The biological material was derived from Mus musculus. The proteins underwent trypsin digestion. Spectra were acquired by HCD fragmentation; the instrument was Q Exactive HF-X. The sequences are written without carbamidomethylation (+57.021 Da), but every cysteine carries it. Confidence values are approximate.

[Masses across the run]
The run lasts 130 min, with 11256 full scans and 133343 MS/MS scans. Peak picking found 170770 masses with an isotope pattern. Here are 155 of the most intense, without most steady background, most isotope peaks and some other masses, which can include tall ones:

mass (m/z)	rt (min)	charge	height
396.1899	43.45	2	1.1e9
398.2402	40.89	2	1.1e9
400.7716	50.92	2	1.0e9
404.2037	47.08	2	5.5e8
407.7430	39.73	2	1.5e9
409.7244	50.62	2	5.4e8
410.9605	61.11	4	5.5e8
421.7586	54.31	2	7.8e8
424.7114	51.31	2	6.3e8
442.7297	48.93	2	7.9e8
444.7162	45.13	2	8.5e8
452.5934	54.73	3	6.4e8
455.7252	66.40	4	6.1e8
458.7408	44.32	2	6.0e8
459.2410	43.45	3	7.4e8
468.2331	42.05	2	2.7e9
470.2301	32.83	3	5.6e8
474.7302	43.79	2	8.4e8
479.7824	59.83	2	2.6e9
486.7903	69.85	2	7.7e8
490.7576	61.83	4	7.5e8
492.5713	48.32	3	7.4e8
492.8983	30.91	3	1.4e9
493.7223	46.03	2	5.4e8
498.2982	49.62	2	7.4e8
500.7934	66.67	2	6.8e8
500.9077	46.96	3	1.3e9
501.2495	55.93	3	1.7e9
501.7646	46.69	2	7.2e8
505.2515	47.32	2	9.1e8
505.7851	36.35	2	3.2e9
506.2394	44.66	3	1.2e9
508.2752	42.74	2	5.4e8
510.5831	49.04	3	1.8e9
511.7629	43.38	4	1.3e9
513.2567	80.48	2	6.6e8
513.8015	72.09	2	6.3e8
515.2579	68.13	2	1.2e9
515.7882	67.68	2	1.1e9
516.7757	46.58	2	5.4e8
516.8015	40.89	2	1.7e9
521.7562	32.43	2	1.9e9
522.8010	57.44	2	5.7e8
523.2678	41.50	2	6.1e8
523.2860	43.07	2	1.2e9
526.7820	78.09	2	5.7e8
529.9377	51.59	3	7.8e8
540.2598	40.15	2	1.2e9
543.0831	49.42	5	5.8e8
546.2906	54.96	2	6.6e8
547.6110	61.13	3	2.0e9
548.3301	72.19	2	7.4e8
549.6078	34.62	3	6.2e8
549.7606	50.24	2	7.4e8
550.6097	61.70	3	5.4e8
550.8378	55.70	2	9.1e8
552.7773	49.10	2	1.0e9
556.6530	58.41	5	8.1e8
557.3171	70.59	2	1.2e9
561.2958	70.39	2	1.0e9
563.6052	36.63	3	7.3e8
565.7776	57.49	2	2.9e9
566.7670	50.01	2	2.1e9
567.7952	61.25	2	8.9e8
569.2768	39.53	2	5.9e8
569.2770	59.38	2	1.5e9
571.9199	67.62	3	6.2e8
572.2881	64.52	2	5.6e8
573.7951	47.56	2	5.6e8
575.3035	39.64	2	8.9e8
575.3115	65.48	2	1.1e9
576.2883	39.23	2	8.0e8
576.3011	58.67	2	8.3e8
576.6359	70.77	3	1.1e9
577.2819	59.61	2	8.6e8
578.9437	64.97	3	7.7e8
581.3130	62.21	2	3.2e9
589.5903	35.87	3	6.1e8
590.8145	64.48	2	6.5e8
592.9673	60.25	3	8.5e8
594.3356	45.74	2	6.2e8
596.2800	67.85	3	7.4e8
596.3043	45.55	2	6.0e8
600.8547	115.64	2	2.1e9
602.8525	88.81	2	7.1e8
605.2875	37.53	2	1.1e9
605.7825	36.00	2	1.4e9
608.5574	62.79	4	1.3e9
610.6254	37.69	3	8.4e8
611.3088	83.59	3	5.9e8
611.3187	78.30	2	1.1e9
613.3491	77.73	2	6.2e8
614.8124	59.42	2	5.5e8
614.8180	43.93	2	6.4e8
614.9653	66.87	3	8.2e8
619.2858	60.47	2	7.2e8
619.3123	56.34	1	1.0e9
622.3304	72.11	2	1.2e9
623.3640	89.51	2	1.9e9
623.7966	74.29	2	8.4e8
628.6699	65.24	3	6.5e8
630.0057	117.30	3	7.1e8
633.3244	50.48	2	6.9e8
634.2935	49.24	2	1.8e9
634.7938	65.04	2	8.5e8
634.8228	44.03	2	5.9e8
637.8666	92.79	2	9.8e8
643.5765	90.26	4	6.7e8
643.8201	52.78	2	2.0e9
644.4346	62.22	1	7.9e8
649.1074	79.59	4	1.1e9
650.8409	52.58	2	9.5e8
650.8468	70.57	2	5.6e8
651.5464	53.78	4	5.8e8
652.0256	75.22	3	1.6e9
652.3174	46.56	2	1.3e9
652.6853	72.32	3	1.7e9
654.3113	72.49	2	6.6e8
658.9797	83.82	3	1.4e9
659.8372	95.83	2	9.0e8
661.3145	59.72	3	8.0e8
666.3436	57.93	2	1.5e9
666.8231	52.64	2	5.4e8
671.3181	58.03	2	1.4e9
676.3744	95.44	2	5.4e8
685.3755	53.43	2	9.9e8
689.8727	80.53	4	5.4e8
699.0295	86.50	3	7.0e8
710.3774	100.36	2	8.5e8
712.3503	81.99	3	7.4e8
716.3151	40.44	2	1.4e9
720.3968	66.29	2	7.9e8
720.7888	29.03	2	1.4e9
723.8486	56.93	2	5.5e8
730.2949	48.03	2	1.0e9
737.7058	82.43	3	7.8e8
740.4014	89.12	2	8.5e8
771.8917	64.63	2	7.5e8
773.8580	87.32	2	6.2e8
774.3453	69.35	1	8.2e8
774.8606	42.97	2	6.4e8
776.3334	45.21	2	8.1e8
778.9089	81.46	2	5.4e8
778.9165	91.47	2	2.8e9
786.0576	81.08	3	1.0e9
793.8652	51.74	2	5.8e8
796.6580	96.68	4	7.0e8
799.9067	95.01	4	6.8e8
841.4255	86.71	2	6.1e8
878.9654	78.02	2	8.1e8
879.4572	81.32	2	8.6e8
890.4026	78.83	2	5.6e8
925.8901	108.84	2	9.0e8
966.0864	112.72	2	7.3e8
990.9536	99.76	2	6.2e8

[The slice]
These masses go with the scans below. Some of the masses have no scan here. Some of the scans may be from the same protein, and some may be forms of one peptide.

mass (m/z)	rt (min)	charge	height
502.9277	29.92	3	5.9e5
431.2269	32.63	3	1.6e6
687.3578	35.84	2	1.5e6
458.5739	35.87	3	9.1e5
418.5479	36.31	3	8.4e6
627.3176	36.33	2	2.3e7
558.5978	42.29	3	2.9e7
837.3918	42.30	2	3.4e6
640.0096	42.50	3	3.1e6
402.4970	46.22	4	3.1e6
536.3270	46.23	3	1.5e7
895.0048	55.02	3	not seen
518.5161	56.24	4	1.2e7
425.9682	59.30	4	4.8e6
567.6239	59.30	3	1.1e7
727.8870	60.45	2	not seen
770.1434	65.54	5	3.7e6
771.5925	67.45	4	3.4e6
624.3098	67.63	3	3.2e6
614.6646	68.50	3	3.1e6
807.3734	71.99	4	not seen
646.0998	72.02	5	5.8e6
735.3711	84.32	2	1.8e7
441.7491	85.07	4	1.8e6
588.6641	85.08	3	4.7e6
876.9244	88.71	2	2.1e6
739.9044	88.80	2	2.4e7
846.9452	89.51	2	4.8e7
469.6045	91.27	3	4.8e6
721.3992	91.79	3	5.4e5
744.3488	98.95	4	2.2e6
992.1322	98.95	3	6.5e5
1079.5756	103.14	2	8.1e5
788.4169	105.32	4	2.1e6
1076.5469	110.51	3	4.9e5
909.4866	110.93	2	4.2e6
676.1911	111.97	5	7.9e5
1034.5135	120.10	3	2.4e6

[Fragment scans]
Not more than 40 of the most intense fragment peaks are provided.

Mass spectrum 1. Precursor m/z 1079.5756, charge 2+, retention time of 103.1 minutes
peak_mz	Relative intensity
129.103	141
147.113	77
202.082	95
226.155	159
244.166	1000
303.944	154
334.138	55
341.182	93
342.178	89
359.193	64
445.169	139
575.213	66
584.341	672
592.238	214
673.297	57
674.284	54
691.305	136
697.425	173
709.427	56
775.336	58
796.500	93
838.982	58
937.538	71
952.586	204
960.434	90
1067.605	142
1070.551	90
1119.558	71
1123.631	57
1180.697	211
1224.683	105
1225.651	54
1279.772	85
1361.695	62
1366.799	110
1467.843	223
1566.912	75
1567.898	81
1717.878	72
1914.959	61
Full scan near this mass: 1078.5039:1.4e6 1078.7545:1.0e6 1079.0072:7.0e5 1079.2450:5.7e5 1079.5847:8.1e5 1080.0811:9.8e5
Potential peptides: {"NSDQFVTSVLDGVVLPKDPK": "very strong"}
Interpreted peaks:
  244.166 y2
  584.341 y5
  1467.843 y14
  592.238 b5
  1180.697 y11
  952.586 y9
  697.425 y6
  226.155 y2-H2O
  1067.605 y10
  129.103 y1-H2O
  445.169 b4
  691.305 b6
  1366.799 y13
  202.082 b2
  341.182 y3-H2O
  796.500 y7
  1279.772 y12
  147.113 y1
  1566.912 y15
  575.213 b5-NH3
  359.193 y3
  673.297 b6-H2O
  674.284 b6-NH3

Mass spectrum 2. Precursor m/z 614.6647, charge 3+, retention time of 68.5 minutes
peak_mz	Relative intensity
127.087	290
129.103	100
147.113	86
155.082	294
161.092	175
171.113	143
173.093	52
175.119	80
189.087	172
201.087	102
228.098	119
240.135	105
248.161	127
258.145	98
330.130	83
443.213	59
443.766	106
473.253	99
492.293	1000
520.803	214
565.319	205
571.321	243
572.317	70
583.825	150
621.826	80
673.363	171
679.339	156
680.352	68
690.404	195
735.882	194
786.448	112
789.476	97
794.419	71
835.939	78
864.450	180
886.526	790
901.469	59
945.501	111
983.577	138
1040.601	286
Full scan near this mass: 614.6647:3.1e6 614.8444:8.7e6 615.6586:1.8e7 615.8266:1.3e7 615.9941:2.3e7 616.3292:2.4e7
Potential peptides: none found

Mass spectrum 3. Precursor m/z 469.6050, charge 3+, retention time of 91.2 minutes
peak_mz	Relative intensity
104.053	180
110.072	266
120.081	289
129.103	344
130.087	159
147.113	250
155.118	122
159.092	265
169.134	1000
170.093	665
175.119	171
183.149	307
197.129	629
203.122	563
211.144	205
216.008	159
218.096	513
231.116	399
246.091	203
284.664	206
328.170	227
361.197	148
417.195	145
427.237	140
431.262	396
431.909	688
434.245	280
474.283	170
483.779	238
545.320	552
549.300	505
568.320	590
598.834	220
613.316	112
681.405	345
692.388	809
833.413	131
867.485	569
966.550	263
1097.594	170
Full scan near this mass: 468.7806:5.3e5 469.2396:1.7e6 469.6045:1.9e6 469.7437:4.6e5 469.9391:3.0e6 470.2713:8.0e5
Potential peptides: {"LPVMVWIHGGGLK": "very strong"}
Interpreted peaks:
  431.909 y12^3
  568.320 y6
  867.485 y8
  549.300 y10^2
  431.262 y5
  681.405 y7
  129.103 y1-H2O
  183.149 a2
  434.245 y8^2
  110.072 imm H
  159.092 imm W
  966.550 y9
  147.113 y1
  483.779 y9^2
  328.170 int PVM
  598.834 y11^2
  284.664 y6^2
  211.144 b2
  104.053 imm M
  1097.594 y10
  130.087 y1-NH3
  417.195 int MVW
  427.237 int PVMV
  613.316 int PVMVW

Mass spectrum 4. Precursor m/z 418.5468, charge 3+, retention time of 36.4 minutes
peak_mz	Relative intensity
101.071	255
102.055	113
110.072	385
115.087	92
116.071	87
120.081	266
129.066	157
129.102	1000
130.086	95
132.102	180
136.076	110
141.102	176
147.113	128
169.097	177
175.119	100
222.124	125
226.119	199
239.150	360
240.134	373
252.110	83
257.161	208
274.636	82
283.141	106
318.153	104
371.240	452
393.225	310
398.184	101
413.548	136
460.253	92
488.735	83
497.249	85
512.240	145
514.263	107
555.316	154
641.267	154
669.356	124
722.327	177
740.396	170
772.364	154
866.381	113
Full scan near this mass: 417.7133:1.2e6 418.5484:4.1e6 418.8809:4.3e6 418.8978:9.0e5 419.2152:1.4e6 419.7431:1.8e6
Potential peptides: {"KQPQPYHNEL": "very strong"}
Interpreted peaks:
  110.072 imm H
  240.134 b2-NH3
  239.150 b2-H2O
  120.081 b2-H2O^2
  101.071 imm Q
  257.161 b2
  132.102 y1
  169.097 b3-NH3^2
  641.267 int PYHNE
  772.364 y6
  102.055 imm E
  136.076 imm Y
  398.184 int PYH
  497.249 b8^2
  488.735 b8-NH3^2

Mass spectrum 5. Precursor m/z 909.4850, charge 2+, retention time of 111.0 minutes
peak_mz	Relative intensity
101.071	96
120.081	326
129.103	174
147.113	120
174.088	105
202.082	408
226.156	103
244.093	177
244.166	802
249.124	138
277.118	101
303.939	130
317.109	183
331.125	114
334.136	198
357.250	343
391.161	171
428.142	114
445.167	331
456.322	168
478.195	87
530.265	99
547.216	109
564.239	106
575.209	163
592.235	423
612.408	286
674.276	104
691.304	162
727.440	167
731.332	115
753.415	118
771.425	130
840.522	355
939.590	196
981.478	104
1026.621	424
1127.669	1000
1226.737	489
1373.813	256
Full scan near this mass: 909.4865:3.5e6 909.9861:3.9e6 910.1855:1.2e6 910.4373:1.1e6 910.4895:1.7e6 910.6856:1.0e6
Compared with scan 1, the neutral mass is about 340.18 Da lighter. Recurring here: that scan's b2, b4, b5, b6, y1 and y2. Moved by the same mass: that scan's y6 to 357.250 (y3 here), y7 to 456.322 (y4 here), y9 to 612.408 (y6 here), y10 to 727.440 (y7 here), y11 to 840.522 (y8 here).
Potential peptides: {"NSDQFVTSVLDGVVLPK": "very strong"}
Interpreted peaks:
  1127.669 y11
  244.166 y2
  1226.737 y12
  1026.621 y10
  592.235 b5
  202.082 b2
  840.522 y8
  357.250 y3
  445.167 b4
  120.081 imm F
  612.408 y6
  1373.813 y13
  939.590 y9
  317.109 b3
  244.093 int DQ
  129.103 y1-H2O
  391.161 int DQF
  456.322 y4
  727.440 y7
  575.209 b5-NH3
  691.304 b6
  147.113 y1
  331.125 int SDQ
  428.142 b4-NH3
  564.239 a5
  174.088 a2
  674.276 b6-NH3
  226.156 y2-H2O
  101.071 imm Q
  478.195 int SDQF

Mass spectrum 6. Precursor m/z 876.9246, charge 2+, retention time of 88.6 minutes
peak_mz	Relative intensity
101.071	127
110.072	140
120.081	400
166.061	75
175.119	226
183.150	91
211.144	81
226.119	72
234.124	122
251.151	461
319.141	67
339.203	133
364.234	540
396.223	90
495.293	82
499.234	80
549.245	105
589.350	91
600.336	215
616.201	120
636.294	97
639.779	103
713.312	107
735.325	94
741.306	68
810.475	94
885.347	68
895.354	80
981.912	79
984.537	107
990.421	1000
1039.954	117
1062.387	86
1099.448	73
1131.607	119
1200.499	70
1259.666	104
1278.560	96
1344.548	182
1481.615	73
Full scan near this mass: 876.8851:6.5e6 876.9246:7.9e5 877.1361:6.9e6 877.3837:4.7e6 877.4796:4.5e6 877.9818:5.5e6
Potential peptides: {"IHIPQCDDQGNFVPL": "moderate"}
Interpreted peaks:
  364.234 b3
  251.151 b2
  120.081 imm F
  110.072 imm H
  339.203 int IPQ
  101.071 imm Q
  616.201 int PQCDD
  713.312 b12^2
  639.779 b11^2
  1278.560 b11
  589.350 b5
  211.144 y2-H2O
  499.234 int IPQC
  319.141 int GNF

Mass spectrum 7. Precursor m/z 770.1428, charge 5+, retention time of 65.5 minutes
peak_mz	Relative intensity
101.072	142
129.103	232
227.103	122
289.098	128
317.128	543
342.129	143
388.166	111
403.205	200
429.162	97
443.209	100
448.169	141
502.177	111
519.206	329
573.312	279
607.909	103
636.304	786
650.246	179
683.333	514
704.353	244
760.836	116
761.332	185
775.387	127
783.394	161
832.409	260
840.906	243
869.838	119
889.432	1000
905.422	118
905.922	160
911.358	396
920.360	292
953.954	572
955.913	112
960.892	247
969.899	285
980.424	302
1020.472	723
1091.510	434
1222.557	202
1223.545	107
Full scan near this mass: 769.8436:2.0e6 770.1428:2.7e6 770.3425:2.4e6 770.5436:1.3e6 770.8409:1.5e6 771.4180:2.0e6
Potential peptides: {"CQPGYRGDGFHCTSDTVPEDSISGLKPCEYQQR isolated at M+2": "strong"}
Interpreted peaks:
  636.304 y16^3
  953.954 y16^2
  683.333 y11^2
  1091.510 y8-NH3
  911.358 b16-H2O^2
  980.424 y7
  920.360 b16^2
  969.899 b17^2
  960.892 b17-H2O^2
  840.906 y14^2
  783.394 y13^2
  905.922 y15^2 M+1
  342.129 int PED
  101.072 imm Q
  289.098 b2
  227.103 int PE
  869.838 b15^2
  905.422 y15^2
  429.162 int PEDS

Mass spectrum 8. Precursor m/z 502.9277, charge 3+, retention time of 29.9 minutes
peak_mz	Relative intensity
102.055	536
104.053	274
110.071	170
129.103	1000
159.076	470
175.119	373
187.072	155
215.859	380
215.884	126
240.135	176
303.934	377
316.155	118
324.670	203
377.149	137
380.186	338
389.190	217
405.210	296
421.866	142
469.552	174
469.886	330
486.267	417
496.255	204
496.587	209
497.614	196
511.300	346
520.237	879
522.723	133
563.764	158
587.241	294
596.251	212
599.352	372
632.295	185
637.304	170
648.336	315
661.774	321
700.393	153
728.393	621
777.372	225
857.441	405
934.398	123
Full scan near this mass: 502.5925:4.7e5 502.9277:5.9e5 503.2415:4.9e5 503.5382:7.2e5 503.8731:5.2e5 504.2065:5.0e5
Potential peptides: no peptide assigned

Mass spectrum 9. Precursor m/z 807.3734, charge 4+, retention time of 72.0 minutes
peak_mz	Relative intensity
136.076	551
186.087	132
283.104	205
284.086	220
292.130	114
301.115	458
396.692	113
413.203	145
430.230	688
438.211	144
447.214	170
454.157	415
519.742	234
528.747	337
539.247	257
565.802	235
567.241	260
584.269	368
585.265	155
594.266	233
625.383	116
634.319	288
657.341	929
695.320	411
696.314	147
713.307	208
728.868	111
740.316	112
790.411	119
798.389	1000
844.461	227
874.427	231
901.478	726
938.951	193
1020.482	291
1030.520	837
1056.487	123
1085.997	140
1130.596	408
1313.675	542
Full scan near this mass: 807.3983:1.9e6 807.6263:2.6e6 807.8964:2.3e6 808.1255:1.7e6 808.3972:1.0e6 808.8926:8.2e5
Potential peptides: {"GHRDTGAPTYMYEYQYYPSFSSPQRPK": "strong"}
Interpreted peaks:
  136.076 imm Y
  695.320 b7
  1130.596 y10
  528.747 b10^2
  1020.482 y16^2
  565.802 y10^2
  519.742 b10-H2O^2
  594.266 b11^2
  874.427 y14^2
  938.951 y15^2
  447.214 b9^2
  585.265 b11-H2O^2
  438.211 b9-H2O^2
  1085.997 y17^2
  1056.487 b10
  625.383 y5
  396.692 b8^2
  740.316 b13^2
  728.868 y12^2

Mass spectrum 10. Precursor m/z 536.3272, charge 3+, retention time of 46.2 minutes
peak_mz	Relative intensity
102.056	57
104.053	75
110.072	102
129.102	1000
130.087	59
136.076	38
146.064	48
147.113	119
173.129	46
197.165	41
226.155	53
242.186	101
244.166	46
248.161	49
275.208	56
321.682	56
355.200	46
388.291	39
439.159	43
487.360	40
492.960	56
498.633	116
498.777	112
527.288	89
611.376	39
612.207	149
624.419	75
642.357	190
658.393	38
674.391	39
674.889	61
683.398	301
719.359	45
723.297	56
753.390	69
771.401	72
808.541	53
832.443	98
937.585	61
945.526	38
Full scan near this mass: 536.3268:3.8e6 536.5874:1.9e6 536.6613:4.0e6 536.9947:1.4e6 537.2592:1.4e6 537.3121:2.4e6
Potential peptides: {"LKGSGNLEAIHVIKK": "very strong"}
Interpreted peaks:
  129.102 y1-H2O
  683.398 y13^2
  147.113 y1
  498.633 y14^3
  110.072 imm H
  242.186 b2
  624.419 y5
  937.585 y8
  674.889 y13-NH3^2
  130.087 y1-NH3
  102.056 imm E
  275.208 y2
  808.541 y7
  487.360 y4
  388.291 y3
  674.391 y13-H2O^2
  611.376 y11^2

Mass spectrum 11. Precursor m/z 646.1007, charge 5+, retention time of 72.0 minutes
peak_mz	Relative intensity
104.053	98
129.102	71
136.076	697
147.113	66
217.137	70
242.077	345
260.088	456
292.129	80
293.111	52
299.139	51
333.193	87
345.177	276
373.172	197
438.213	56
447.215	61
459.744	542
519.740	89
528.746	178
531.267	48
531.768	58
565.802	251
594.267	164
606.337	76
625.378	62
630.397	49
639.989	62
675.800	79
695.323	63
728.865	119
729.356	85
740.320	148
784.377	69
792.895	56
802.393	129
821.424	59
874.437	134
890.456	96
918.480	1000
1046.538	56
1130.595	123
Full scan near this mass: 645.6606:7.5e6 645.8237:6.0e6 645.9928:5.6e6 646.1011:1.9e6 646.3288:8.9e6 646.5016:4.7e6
The same neutral mass as scan 9, in a different charge state and at about the same time. Recurring here: that scan's b9^2, b10^2, b11^2, b13^2, y5, y10, y10^2 and y12^2.
Potential peptides: {"GHRDTGAPTYMYEYQYYPSFSSPQRPK": "strong"}
Interpreted peaks:
  136.076 imm Y
  565.802 y10^2
  528.746 b10^2
  594.267 b11^2
  740.320 b13^2
  1130.595 y10
  728.865 y12^2
  104.053 imm M
  519.740 b10-H2O^2
  675.800 b12^2
  129.102 y1-H2O
  784.377 y13-NH3^2
  147.113 y1
  695.323 b7
  625.378 y5
  447.215 b9^2
  792.895 y13^2
  438.213 b9-H2O^2
Looks chimeric with: DSGLPSQGLNFR (2+), giving b3 260.088, b4 373.172, y5 606.337, y7 821.424, y8 918.480

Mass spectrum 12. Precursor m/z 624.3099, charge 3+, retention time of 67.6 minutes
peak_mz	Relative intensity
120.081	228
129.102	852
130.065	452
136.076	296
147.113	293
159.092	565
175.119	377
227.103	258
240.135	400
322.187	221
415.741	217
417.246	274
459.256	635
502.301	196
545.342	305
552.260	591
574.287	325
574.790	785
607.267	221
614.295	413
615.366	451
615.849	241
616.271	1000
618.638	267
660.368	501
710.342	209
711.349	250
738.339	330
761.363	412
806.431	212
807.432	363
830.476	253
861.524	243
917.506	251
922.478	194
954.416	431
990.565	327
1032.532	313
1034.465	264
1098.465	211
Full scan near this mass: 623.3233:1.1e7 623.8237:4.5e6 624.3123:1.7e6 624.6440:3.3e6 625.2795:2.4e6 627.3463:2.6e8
Potential peptides: {"RTMYWTDSGLDKIER": "very strong"}
Interpreted peaks:
  459.256 y8^2
  552.260 b4
  159.092 imm W
  660.368 y5
  954.416 b7
  175.119 y1
  738.339 b5
  1032.532 y9
  545.342 y4
  136.076 imm Y
  417.246 y3
  618.638 precursor-NH3^3
  830.476 y7
  917.506 y8
  415.741 y7^2
  1098.465 b9
  710.342 a5

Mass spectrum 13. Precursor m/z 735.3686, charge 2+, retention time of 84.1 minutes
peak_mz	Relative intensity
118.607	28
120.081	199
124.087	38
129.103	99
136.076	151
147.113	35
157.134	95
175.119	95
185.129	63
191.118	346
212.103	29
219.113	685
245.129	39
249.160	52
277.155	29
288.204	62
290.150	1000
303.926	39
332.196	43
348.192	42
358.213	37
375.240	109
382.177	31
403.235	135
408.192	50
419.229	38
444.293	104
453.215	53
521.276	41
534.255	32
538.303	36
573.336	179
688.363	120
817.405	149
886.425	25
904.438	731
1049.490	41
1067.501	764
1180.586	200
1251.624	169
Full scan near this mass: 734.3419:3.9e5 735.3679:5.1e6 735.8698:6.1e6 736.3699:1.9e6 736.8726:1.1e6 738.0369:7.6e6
Potential peptides: {"AFALYSEDEGVLR": "very strong"}
Interpreted peaks:
  290.150 b3
  1067.501 y9
  904.438 y8
  219.113 b2
  191.118 a2
  1180.586 y10
  120.081 imm F
  573.336 y5
  1251.624 y11
  136.076 imm Y
  817.405 y7
  403.235 b4
  688.363 y6
  375.240 a4
  444.293 y4
  175.119 y1
  157.134 int AL-CO
  185.129 int AL
  288.204 y2
  249.160 int LY-CO
  332.196 int FAL
  348.192 int ALY
  1049.490 y9-H2O
  534.255 y9^2
  277.155 int LY
  886.425 y8-H2O

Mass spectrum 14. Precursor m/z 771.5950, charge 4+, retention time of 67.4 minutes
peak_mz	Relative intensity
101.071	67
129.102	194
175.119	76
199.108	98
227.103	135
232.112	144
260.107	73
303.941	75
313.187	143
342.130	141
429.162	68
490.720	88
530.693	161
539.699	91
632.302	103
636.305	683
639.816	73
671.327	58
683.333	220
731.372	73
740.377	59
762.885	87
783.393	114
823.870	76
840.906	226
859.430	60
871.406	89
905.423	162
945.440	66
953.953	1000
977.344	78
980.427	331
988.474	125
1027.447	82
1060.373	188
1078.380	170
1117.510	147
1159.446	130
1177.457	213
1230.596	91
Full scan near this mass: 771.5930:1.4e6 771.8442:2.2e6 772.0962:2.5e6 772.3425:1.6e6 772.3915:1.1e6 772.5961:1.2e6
Potential peptides: {"GDGFHCTSDTVPEDSISGLKPCEYQQR": "strong"}
Interpreted peaks:
  953.953 y16^2
  636.305 y16^3
  980.427 y7
  840.906 y14^2
  683.333 y11^2
  1177.457 b11
  1060.373 b10-H2O
  1078.380 b10
  905.423 y15^2
  530.693 b10-H2O^2
  342.130 int PED
  227.103 int PE
  1159.446 b11-H2O
  783.393 y13^2
  199.108 int PE-CO
  539.699 b10^2
  490.720 y7^2
  977.344 b9
  175.119 y1
  639.816 y10^2
  429.162 int PEDS
  101.071 imm Q
  945.440 y16-NH3^2
Looks chimeric with: IAQLEEQVEQEAR (2+), giving b3 313.187, y5 632.302, y6 731.372, y7 859.430, y8 988.474, y9 1117.510, y10 1230.596

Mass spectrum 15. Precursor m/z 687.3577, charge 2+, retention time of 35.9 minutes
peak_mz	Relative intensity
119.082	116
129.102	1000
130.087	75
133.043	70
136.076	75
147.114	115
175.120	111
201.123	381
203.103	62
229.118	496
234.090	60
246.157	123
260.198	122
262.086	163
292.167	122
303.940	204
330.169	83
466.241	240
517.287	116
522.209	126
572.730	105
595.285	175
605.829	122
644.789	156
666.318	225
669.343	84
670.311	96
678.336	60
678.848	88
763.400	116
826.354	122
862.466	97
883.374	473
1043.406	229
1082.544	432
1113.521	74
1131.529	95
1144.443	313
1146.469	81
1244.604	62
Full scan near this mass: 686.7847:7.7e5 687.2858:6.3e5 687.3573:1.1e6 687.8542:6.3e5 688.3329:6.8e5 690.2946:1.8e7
Potential peptides: {"YKGYVNSSSQIK": "very strong"}
Interpreted peaks:
  129.102 y1-H2O
  1082.544 y10
  605.829 y11^2
  260.198 y2
  292.167 b2
  763.400 y7
  147.114 y1
  862.466 y8
  678.848 precursor-NH3^2
  130.087 y1-NH3
  136.076 imm Y
Looks chimeric with: VETCGCAEGYAR (2+), giving y1 175.120, b2 229.118, y2 246.157, b3 330.169, y4 466.241, y5 595.285, y7 826.354, y8 883.374, y9 1043.406

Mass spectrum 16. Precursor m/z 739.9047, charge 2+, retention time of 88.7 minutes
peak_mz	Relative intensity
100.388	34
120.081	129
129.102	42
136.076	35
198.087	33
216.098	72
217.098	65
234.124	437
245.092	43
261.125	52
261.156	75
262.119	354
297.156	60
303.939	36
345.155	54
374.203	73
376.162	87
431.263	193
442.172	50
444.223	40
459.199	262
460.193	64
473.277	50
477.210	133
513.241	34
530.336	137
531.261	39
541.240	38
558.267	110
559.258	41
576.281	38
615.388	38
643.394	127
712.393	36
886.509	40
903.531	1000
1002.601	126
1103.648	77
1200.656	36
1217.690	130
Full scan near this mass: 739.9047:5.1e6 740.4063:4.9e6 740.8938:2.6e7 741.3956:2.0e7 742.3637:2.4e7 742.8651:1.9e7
Potential peptides: {"NFNTVPYIVGINK": "very strong"}
Interpreted peaks:
  903.531 y8
  234.124 a2
  262.119 b2
  459.199 b4-H2O
  431.263 y4
  530.336 y5
  477.210 b4
  1217.690 y11
  120.081 imm F
  1002.601 y9
  558.267 b5-H2O
  376.162 b3
  1103.648 y10
  261.156 y2
  216.098 int NT
  261.125 int PY
  473.277 int VPYI
  245.092 b2-NH3
  129.102 y1-H2O
  559.258 b5-NH3
  886.509 y8-NH3
  576.281 b5
  136.076 imm Y
  198.087 int NT-H2O

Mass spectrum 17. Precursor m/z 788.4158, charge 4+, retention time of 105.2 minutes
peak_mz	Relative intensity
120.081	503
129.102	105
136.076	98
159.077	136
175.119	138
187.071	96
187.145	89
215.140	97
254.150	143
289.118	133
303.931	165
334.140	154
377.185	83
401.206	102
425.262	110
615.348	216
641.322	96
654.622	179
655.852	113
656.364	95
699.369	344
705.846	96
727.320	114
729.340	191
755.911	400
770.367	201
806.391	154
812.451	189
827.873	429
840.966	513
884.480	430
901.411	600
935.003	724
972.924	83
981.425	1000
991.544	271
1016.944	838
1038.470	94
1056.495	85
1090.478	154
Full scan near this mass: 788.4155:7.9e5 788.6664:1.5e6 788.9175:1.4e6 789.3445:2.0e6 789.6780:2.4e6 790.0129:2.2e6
Potential peptides: {"ASLEAGAEPETIITSGLISPEGLAIDHFRR": "strong"}
Interpreted peaks:
  935.003 y17^2
  840.966 y15^2
  120.081 imm F
  884.480 y16^2
  755.911 y13^2
  699.369 y12^2
  991.544 y18^2
  615.348 y4
  729.340 b8
  812.451 y14^2
  254.150 b3-H2O
  175.119 y1
  159.077 b2
  655.852 y11^2
  401.206 b4
  215.140 int TI
  187.071 int EG
  1038.470 b11-H2O
  187.145 int TI-CO
  1056.495 b11

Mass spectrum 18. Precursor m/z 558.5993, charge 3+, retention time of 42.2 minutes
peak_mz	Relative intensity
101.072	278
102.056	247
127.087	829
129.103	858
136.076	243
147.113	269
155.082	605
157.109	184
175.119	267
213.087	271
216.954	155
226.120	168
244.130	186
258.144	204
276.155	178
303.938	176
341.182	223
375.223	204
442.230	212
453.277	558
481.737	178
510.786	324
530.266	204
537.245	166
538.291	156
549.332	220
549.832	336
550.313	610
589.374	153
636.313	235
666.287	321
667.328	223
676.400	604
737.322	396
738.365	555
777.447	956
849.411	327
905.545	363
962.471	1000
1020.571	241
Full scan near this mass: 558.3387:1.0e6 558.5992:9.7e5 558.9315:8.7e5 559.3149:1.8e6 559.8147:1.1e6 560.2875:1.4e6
Potential peptides: {"GHQDVEAAQAEYVEK": "very strong"}
Interpreted peaks:
  129.103 y1-H2O
  738.365 y6
  737.322 b7
  849.411 y7-NH3
  666.287 b6
  101.072 imm Q
  147.113 y1
  102.056 imm E
  136.076 imm Y
  667.328 y5
  375.223 y3
  258.144 y2-H2O
  276.155 y2
  537.245 b5
  538.291 y4

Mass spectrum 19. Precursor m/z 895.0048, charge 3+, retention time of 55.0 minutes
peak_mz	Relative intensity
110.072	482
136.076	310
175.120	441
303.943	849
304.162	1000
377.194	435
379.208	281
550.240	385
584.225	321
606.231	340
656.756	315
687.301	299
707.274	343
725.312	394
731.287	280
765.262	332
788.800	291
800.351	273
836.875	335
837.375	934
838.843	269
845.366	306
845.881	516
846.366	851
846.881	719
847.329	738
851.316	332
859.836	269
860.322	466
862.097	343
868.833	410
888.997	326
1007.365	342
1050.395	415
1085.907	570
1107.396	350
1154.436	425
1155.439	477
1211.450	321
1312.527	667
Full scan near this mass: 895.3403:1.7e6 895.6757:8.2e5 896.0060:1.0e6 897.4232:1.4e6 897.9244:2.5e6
Potential peptides: {"CSQHAFCTDYTTGFCCHCQSR": "very strong"}
Interpreted peaks:
  847.329 y6
  1085.907 y17^2
  110.072 imm H
  1155.439 y8 M+1
  175.120 y1
  1154.436 y8
  1050.395 y16^2
  550.240 y4
  1107.396 b9
  707.274 y11^2
  1007.365 y7
  606.231 y9^2
  888.997 precursor-H2O^3
  584.225 b5
  1211.450 y9
  656.756 y10^2
  136.076 imm Y
  687.301 y5
  788.800 y12^2
  731.287 b6
  838.843 b14^2

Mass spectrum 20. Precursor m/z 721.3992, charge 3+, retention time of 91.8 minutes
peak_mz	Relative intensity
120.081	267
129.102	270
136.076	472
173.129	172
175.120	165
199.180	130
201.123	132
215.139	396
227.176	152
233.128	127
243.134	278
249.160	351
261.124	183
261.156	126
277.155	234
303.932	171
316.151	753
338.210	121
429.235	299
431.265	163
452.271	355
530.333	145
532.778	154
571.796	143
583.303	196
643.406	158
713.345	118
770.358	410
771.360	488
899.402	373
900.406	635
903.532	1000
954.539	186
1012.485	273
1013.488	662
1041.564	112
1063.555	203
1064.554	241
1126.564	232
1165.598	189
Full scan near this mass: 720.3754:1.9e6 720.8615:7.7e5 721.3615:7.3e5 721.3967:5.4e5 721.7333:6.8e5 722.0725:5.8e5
Compared with scan 16, this peptide measures about 683.38 Da heavier. The peaks in common include scan 16's y2, y4, y5 and y8.
Potential peptides: {"EILAEKNFNTVPYIVGINK": "strong"}
Interpreted peaks:
  903.532 y8
  136.076 imm Y
  215.139 a2
  452.271 y8^2
  243.134 b2
  129.102 y1-H2O
  120.081 imm F
  431.265 y4
  643.406 y6
  530.333 y5
  571.796 b10-H2O^2
  261.156 y2
  338.210 b3-H2O

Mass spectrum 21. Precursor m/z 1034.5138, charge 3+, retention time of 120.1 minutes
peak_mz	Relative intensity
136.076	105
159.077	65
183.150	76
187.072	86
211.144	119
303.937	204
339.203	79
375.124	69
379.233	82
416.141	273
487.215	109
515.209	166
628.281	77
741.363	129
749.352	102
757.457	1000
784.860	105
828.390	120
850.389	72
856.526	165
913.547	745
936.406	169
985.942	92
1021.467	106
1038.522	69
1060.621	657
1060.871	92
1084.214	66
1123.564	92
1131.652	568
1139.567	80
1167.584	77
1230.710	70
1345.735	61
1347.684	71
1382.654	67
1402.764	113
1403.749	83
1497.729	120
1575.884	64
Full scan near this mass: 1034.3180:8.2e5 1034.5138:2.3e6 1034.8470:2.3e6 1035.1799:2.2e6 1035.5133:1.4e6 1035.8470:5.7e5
Potential peptides: {"GSDDPDQIREGVLDAMGDVAFGVPSVIVSR": "strong"}
Interpreted peaks:
  757.457 y7
  913.547 y9
  1060.621 y10
  1131.652 y11
  936.406 b18^2
  856.526 y8
  1402.764 y14
  1021.467 b20^2
  784.860 b15^2
  749.352 b14^2
  985.942 b19^2
  187.072 int EG
  379.233 y7^2
  850.389 b16^2
  1230.710 y12
  1382.654 b13
  159.077 int EG-CO
  1345.735 y13

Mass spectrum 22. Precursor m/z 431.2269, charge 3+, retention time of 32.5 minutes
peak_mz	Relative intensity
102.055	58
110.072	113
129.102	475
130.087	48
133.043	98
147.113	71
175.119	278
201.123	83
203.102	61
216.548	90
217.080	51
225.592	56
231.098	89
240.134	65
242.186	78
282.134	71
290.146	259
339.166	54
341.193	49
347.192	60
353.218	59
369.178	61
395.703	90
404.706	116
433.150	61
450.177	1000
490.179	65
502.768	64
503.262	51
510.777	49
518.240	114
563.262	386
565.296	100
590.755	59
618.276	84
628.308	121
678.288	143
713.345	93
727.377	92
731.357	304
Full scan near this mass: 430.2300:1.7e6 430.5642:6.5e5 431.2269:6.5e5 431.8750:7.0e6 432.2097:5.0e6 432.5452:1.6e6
Potential peptides: {"PSSPPVVDTAHGK": "strong"}
Interpreted peaks:
  129.102 y1-H2O
  628.308 y6
  110.072 imm H
  565.296 b6
  727.377 y7
  147.113 y1
  369.178 b4
  341.193 y3
  510.777 y10^2
  130.087 y1-NH3

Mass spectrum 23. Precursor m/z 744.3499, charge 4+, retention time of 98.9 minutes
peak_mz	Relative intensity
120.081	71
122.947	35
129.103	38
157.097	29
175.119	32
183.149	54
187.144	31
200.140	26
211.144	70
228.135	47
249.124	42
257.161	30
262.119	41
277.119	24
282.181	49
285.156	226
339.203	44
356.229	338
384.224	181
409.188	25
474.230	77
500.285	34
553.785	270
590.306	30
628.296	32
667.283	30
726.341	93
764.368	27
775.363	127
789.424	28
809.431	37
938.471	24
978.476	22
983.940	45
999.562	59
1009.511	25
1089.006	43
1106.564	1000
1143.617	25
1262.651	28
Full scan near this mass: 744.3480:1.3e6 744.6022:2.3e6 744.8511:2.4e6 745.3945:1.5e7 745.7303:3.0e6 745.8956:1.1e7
Potential peptides: {"EFFNFLPLSSQDPAPIRECHDPSDR": "strong"}
Interpreted peaks:
  775.363 y13^2
  726.341 y19^3
  474.230 y4
  120.081 imm F
  983.940 y17^2
  1089.006 y19^2
  249.124 a2
  175.119 y1
  667.283 b5-H2O
  277.119 b2

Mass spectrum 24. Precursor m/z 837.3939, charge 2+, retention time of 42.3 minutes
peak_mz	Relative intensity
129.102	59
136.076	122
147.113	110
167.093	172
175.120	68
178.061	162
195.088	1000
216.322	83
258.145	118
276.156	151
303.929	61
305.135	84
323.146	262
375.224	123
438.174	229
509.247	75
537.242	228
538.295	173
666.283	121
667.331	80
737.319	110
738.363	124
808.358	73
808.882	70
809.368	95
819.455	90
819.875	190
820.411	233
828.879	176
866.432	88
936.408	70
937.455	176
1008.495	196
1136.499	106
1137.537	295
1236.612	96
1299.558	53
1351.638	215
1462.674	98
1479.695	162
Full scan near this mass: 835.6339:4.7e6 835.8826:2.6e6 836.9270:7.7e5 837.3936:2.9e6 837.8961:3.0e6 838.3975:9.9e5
Same neutral mass as scan 18, at another charge and at about the same time. The peaks in common include scan 18's b5, b6, b7, y1, y2, y3, y5 and y6.
Potential peptides: {"GHQDVEAAQAEYVEK": "very strong"}
Interpreted peaks:
  195.088 b2
  1137.537 y10
  323.146 b3
  438.174 b4
  537.242 b5
  1351.638 y12
  1008.495 y9
  828.879 precursor-NH3^2
  937.455 y8
  167.093 a2
  1479.695 y13
  276.156 y2
  738.363 y6
  375.224 y3
  136.076 imm Y
  666.283 b6
  258.145 y2-H2O
  147.113 y1
  737.319 b7
  1136.499 b11
  1462.674 y13-NH3
  1236.612 y11
  866.432 y7
  305.135 b3-H2O
  667.331 y5
  509.247 a5
  808.358 b8
  808.882 y14^2
  129.102 y1-H2O
  1299.558 b12

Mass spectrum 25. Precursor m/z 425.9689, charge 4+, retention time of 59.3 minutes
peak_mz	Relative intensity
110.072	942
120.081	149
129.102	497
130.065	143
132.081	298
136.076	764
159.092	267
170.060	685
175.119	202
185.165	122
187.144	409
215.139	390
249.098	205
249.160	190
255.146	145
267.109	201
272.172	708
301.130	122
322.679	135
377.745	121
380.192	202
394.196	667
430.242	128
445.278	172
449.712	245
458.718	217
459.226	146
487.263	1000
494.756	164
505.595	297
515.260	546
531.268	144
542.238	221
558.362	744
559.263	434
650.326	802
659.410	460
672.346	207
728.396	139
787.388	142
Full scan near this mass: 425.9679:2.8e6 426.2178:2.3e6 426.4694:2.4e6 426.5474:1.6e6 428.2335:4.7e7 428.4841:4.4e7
Potential peptides: {"WRESLLEHYGGTPR": "very strong"}
Interpreted peaks:
  487.263 y5
  110.072 imm H
  650.326 y6
  136.076 imm Y
  272.172 y2
  394.196 y7^2
  515.260 y9^2
  559.263 b4
  505.595 y13^3
  159.092 imm W
  449.712 y8-H2O^2
  542.238 b4-NH3
  458.718 y8^2
  672.346 b5
  249.098 int EH-H2O
  380.192 int LEH
  175.119 y1
  267.109 int EH
  255.146 y2-NH3
  531.268 a4
  787.388 y7
  430.242 y4
  301.130 int HY

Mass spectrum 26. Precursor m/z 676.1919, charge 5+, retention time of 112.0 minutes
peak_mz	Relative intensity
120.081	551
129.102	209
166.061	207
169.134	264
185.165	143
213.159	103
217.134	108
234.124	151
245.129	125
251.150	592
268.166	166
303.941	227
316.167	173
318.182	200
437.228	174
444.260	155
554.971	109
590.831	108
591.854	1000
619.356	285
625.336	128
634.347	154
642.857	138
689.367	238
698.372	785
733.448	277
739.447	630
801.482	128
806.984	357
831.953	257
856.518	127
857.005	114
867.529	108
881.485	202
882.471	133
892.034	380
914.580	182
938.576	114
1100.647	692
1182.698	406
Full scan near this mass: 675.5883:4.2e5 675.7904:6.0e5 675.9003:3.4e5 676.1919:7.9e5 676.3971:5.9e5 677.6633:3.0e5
Potential peptides: {"VLGKHVNVEGFSQPVAVFLGIPFAKPPLGSLR isolated at M+3": "strong"}
Interpreted peaks:
  591.854 y11^2
  698.372 b13^2
  739.447 y7
  120.081 imm F
  1182.698 y11
  892.034 y17^2
  806.984 y15^2
  733.448 y14^2
  831.953 b16^2
  689.367 b13-H2O^2
  881.485 b17^2
  318.182 int AVF
  316.167 int PFA
  268.166 int PVA
  444.260 int PFAK
  634.347 b12^2
  185.165 a2
  625.336 b12-H2O^2
  856.518 y16^2
  245.129 int PF
  938.576 y9
  554.971 b16^3
  590.831 b11^2
  217.134 int PF-CO
  213.159 b2

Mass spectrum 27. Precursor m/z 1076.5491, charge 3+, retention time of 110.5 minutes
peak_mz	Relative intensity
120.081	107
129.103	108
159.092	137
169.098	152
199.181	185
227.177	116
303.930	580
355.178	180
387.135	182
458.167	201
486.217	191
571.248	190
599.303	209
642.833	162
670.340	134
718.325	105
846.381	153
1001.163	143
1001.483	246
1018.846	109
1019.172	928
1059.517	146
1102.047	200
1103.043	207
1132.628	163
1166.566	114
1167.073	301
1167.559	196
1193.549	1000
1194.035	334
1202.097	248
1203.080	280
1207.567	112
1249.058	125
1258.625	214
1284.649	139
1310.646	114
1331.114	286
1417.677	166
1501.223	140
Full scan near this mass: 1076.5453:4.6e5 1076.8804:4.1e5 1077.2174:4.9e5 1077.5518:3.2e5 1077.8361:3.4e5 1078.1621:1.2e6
Potential peptides: {"ILPAWMLAESLSDQSLSTPAEGGDKDVIQR": "weak"}
Interpreted peaks:
  1193.549 y23-NH3^2
  1167.073 y22^2 M+1
  1202.097 y23^2
  1258.625 y24^2
  599.303 int PAWML
  1102.047 y21^2
  486.217 int PAWM
  199.181 a2
  355.178 int PAW
  642.833 y12^2
  1001.163 y28^3
  1501.223 y28^2
  1284.649 y12
  159.092 imm W
  670.340 int PAWMLA
  227.177 b2
  1166.566 y22^2

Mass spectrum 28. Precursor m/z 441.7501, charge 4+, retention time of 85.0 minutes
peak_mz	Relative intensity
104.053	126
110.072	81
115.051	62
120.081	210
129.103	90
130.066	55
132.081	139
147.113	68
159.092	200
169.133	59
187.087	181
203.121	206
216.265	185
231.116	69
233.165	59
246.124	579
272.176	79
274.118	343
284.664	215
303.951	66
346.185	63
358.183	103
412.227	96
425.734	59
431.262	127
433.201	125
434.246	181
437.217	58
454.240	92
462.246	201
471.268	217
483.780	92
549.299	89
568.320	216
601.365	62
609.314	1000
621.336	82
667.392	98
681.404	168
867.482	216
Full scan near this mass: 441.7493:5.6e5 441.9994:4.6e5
Relative to scan 3, this peptide measures about 357.18 Da heavier. Recurring here: that scan's y1, y5, y7, y8, y8^2, y9^2 and y10^2. Moved by the same mass: that scan's b2 to 568.320 (b5 here).
Potential peptides: {"NSRLPVMVWIHGGGLK": "very strong"}
Interpreted peaks:
  471.268 b4
  568.320 b5
  867.482 y8
  284.664 b5^2
  159.092 imm W
  434.246 y8^2
  681.404 y7
  431.262 y5
  104.053 imm M
  358.183 b3
  667.392 b6
  483.780 y9^2
  454.240 b4-NH3
  129.103 y1-H2O
  549.299 y10^2
  110.072 imm H
  147.113 y1
  425.734 y8-NH3^2

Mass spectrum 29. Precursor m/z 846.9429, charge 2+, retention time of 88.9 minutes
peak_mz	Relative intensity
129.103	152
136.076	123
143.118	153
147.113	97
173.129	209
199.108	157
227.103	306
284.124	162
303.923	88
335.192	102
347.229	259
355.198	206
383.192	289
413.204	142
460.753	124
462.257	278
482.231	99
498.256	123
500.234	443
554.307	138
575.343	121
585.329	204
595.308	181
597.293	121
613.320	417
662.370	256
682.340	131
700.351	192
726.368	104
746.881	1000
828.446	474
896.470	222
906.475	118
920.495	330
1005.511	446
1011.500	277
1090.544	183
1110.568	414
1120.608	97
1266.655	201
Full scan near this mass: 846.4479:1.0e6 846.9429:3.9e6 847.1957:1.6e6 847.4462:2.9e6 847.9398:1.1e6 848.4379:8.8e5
Potential peptides: {"SLPEGVVDGIEVYSTK": "very strong"}
Interpreted peaks:
  746.881 y14^2
  1110.568 y10
  383.192 int PEGV
  1011.500 y9
  896.470 y8
  173.129 a2
  1266.655 y12
  284.124 int PEG
  129.103 y1-H2O
  136.076 imm Y
  498.256 y4
  597.293 int PEGVVD
  726.368 y6
  335.192 y3
  147.113 y1

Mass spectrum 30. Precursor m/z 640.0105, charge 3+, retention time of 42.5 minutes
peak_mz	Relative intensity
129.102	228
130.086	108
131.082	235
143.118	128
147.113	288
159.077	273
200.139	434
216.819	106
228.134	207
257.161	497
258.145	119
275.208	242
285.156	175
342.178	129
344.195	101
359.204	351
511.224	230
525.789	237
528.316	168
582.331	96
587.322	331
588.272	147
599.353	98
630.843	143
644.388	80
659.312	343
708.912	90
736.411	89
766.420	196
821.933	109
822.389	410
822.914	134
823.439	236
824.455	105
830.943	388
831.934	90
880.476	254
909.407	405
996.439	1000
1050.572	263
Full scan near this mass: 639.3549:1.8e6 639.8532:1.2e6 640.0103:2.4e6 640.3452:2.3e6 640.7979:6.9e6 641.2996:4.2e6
Potential peptides: {"SAVERGLSAVFYTFSRK": "moderate"}
Interpreted peaks:
  830.943 y14^2
  587.322 y15^3
  147.113 y1
  159.077 b2
  880.476 y15^2
  131.082 a2
  129.102 y1-H2O
  766.420 y13^2
  258.145 b3
  821.933 y14-H2O^2
  130.086 y1-NH3

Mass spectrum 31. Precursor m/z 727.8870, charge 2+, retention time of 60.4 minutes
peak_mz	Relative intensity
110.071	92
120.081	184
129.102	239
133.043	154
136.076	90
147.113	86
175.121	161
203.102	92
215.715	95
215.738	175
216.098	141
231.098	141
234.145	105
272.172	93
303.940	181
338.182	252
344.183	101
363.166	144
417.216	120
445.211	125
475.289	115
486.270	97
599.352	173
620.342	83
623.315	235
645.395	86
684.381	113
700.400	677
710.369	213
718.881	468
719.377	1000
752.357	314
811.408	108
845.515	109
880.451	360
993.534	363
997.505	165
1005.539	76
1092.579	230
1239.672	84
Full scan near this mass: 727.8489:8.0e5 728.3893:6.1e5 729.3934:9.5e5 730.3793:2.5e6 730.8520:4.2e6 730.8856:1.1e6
Potential peptides: {"QSFVLKEGVEYR": "very strong"}
Interpreted peaks:
  719.377 precursor-NH3^2
  718.881 precursor-H2O^2
  993.534 y8
  880.451 y7
  752.357 y6
  338.182 y2
  623.315 y5
  120.081 imm F
  175.121 y1
  363.166 b3
  216.098 b2
  445.211 b4-NH3
  136.076 imm Y
  1239.672 y10
  620.342 y10^2
Looks chimeric with: TTCSCSLAVQLSK (2+), giving y1 147.113, b2 203.102, y2 234.145, y4 475.289, y6 645.395, y8 845.515, y9 1005.539, y10 1092.579

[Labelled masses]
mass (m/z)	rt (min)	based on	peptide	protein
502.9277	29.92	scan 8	unknown	-
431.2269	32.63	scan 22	PSSPPVVDTAHGK	Ces1f
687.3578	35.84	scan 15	YKGYVNSSSQIK	Wdr44
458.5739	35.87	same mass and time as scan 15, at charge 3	YKGYVNSSSQIK	Wdr44
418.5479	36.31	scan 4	KQPQPYHNEL	Ces1f
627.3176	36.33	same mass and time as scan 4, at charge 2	KQPQPYHNEL	Ces1f
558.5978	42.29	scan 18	GHQDVEAAQAEYVEK	Pccb
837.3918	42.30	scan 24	GHQDVEAAQAEYVEK	Pccb
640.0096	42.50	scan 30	SAVERGLSAVFYTFSRK (uncertain)	-
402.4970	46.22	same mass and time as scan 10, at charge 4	LKGSGNLEAIHVIKK	Cct2
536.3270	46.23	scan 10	LKGSGNLEAIHVIKK	Cct2
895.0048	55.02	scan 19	CSQHAFCTDYTTGFCCHCQSR	Nid2
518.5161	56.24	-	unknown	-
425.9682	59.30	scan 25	WRESLLEHYGGTPR	Nid2
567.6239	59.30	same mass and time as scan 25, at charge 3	WRESLLEHYGGTPR	Nid2
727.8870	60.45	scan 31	QSFVLKEGVEYR	Arhgdia
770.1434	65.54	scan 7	CQPGYRGDGFHCTSDTVPEDSISGLKPCEYQQR isolated at M+2	Nid2
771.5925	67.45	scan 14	GDGFHCTSDTVPEDSISGLKPCEYQQR	Nid2
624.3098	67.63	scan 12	RTMYWTDSGLDKIER	Nid2
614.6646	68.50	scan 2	unknown	-
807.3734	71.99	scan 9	GHRDTGAPTYMYEYQYYPSFSSPQRPK	Ces1f
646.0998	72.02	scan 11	GHRDTGAPTYMYEYQYYPSFSSPQRPK	Ces1f
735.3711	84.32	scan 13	AFALYSEDEGVLR	Nid2
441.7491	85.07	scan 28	NSRLPVMVWIHGGGLK	Ces1f
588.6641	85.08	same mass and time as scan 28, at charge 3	NSRLPVMVWIHGGGLK	Ces1f
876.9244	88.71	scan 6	IHIPQCDDQGNFVPL (uncertain)	Nid2, if the peptide is right
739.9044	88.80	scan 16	NFNTVPYIVGINK	Ces1f (or a close relative)
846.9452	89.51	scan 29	SLPEGVVDGIEVYSTK	Itih3
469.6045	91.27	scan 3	LPVMVWIHGGGLK	Ces1f
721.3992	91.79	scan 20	EILAEKNFNTVPYIVGINK	Ces1f (or a close relative)
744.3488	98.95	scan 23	EFFNFLPLSSQDPAPIRECHDPSDR	Pccb
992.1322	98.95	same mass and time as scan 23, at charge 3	EFFNFLPLSSQDPAPIRECHDPSDR	Pccb
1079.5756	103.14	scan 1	NSDQFVTSVLDGVVLPKDPK	Ces1f
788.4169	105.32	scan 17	ASLEAGAEPETIITSGLISPEGLAIDHFRR	Nid2
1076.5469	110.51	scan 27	ILPAWMLAESLSDQSLSTPAEGGDKDVIQR (uncertain)	Aplf, if the peptide is right
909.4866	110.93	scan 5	NSDQFVTSVLDGVVLPK	Ces1f
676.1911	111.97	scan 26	VLGKHVNVEGFSQPVAVFLGIPFAKPPLGSLR isolated at M+3	Ces1f
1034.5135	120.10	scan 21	GSDDPDQIREGVLDAMGDVAFGVPSVIVSR	Ces1f

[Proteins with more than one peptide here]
- Scans 1, 3, 4, 5, 9, 11, 16, 20, 21, 22, 26 and 28: 11 peptides of Carboxylesterase 1F (Ces1f, Q91WU0). These scans cover residues 20-64, 130-145, 313-351, 404-460 and 552-561 of its 561 residues. 2 of the peptides could also come from a close relative.
- Scans 7, 12, 13, 14, 17, 19 and 25: 7 peptides of Nidogen-2 (Nid2, O88322). These scans cover residues 518-538, 752-764, 941-973, 1050-1063 and 1197-1240 of its 1403 residues. Scan 6 may belong here too.
- Scans 18, 23 and 24: 2 peptides of Propionyl-CoA carboxylase beta chain, mitochondrial (Pccb, Q99MN9). These scans cover residues 275-299 and 477-491 of its 541 residues.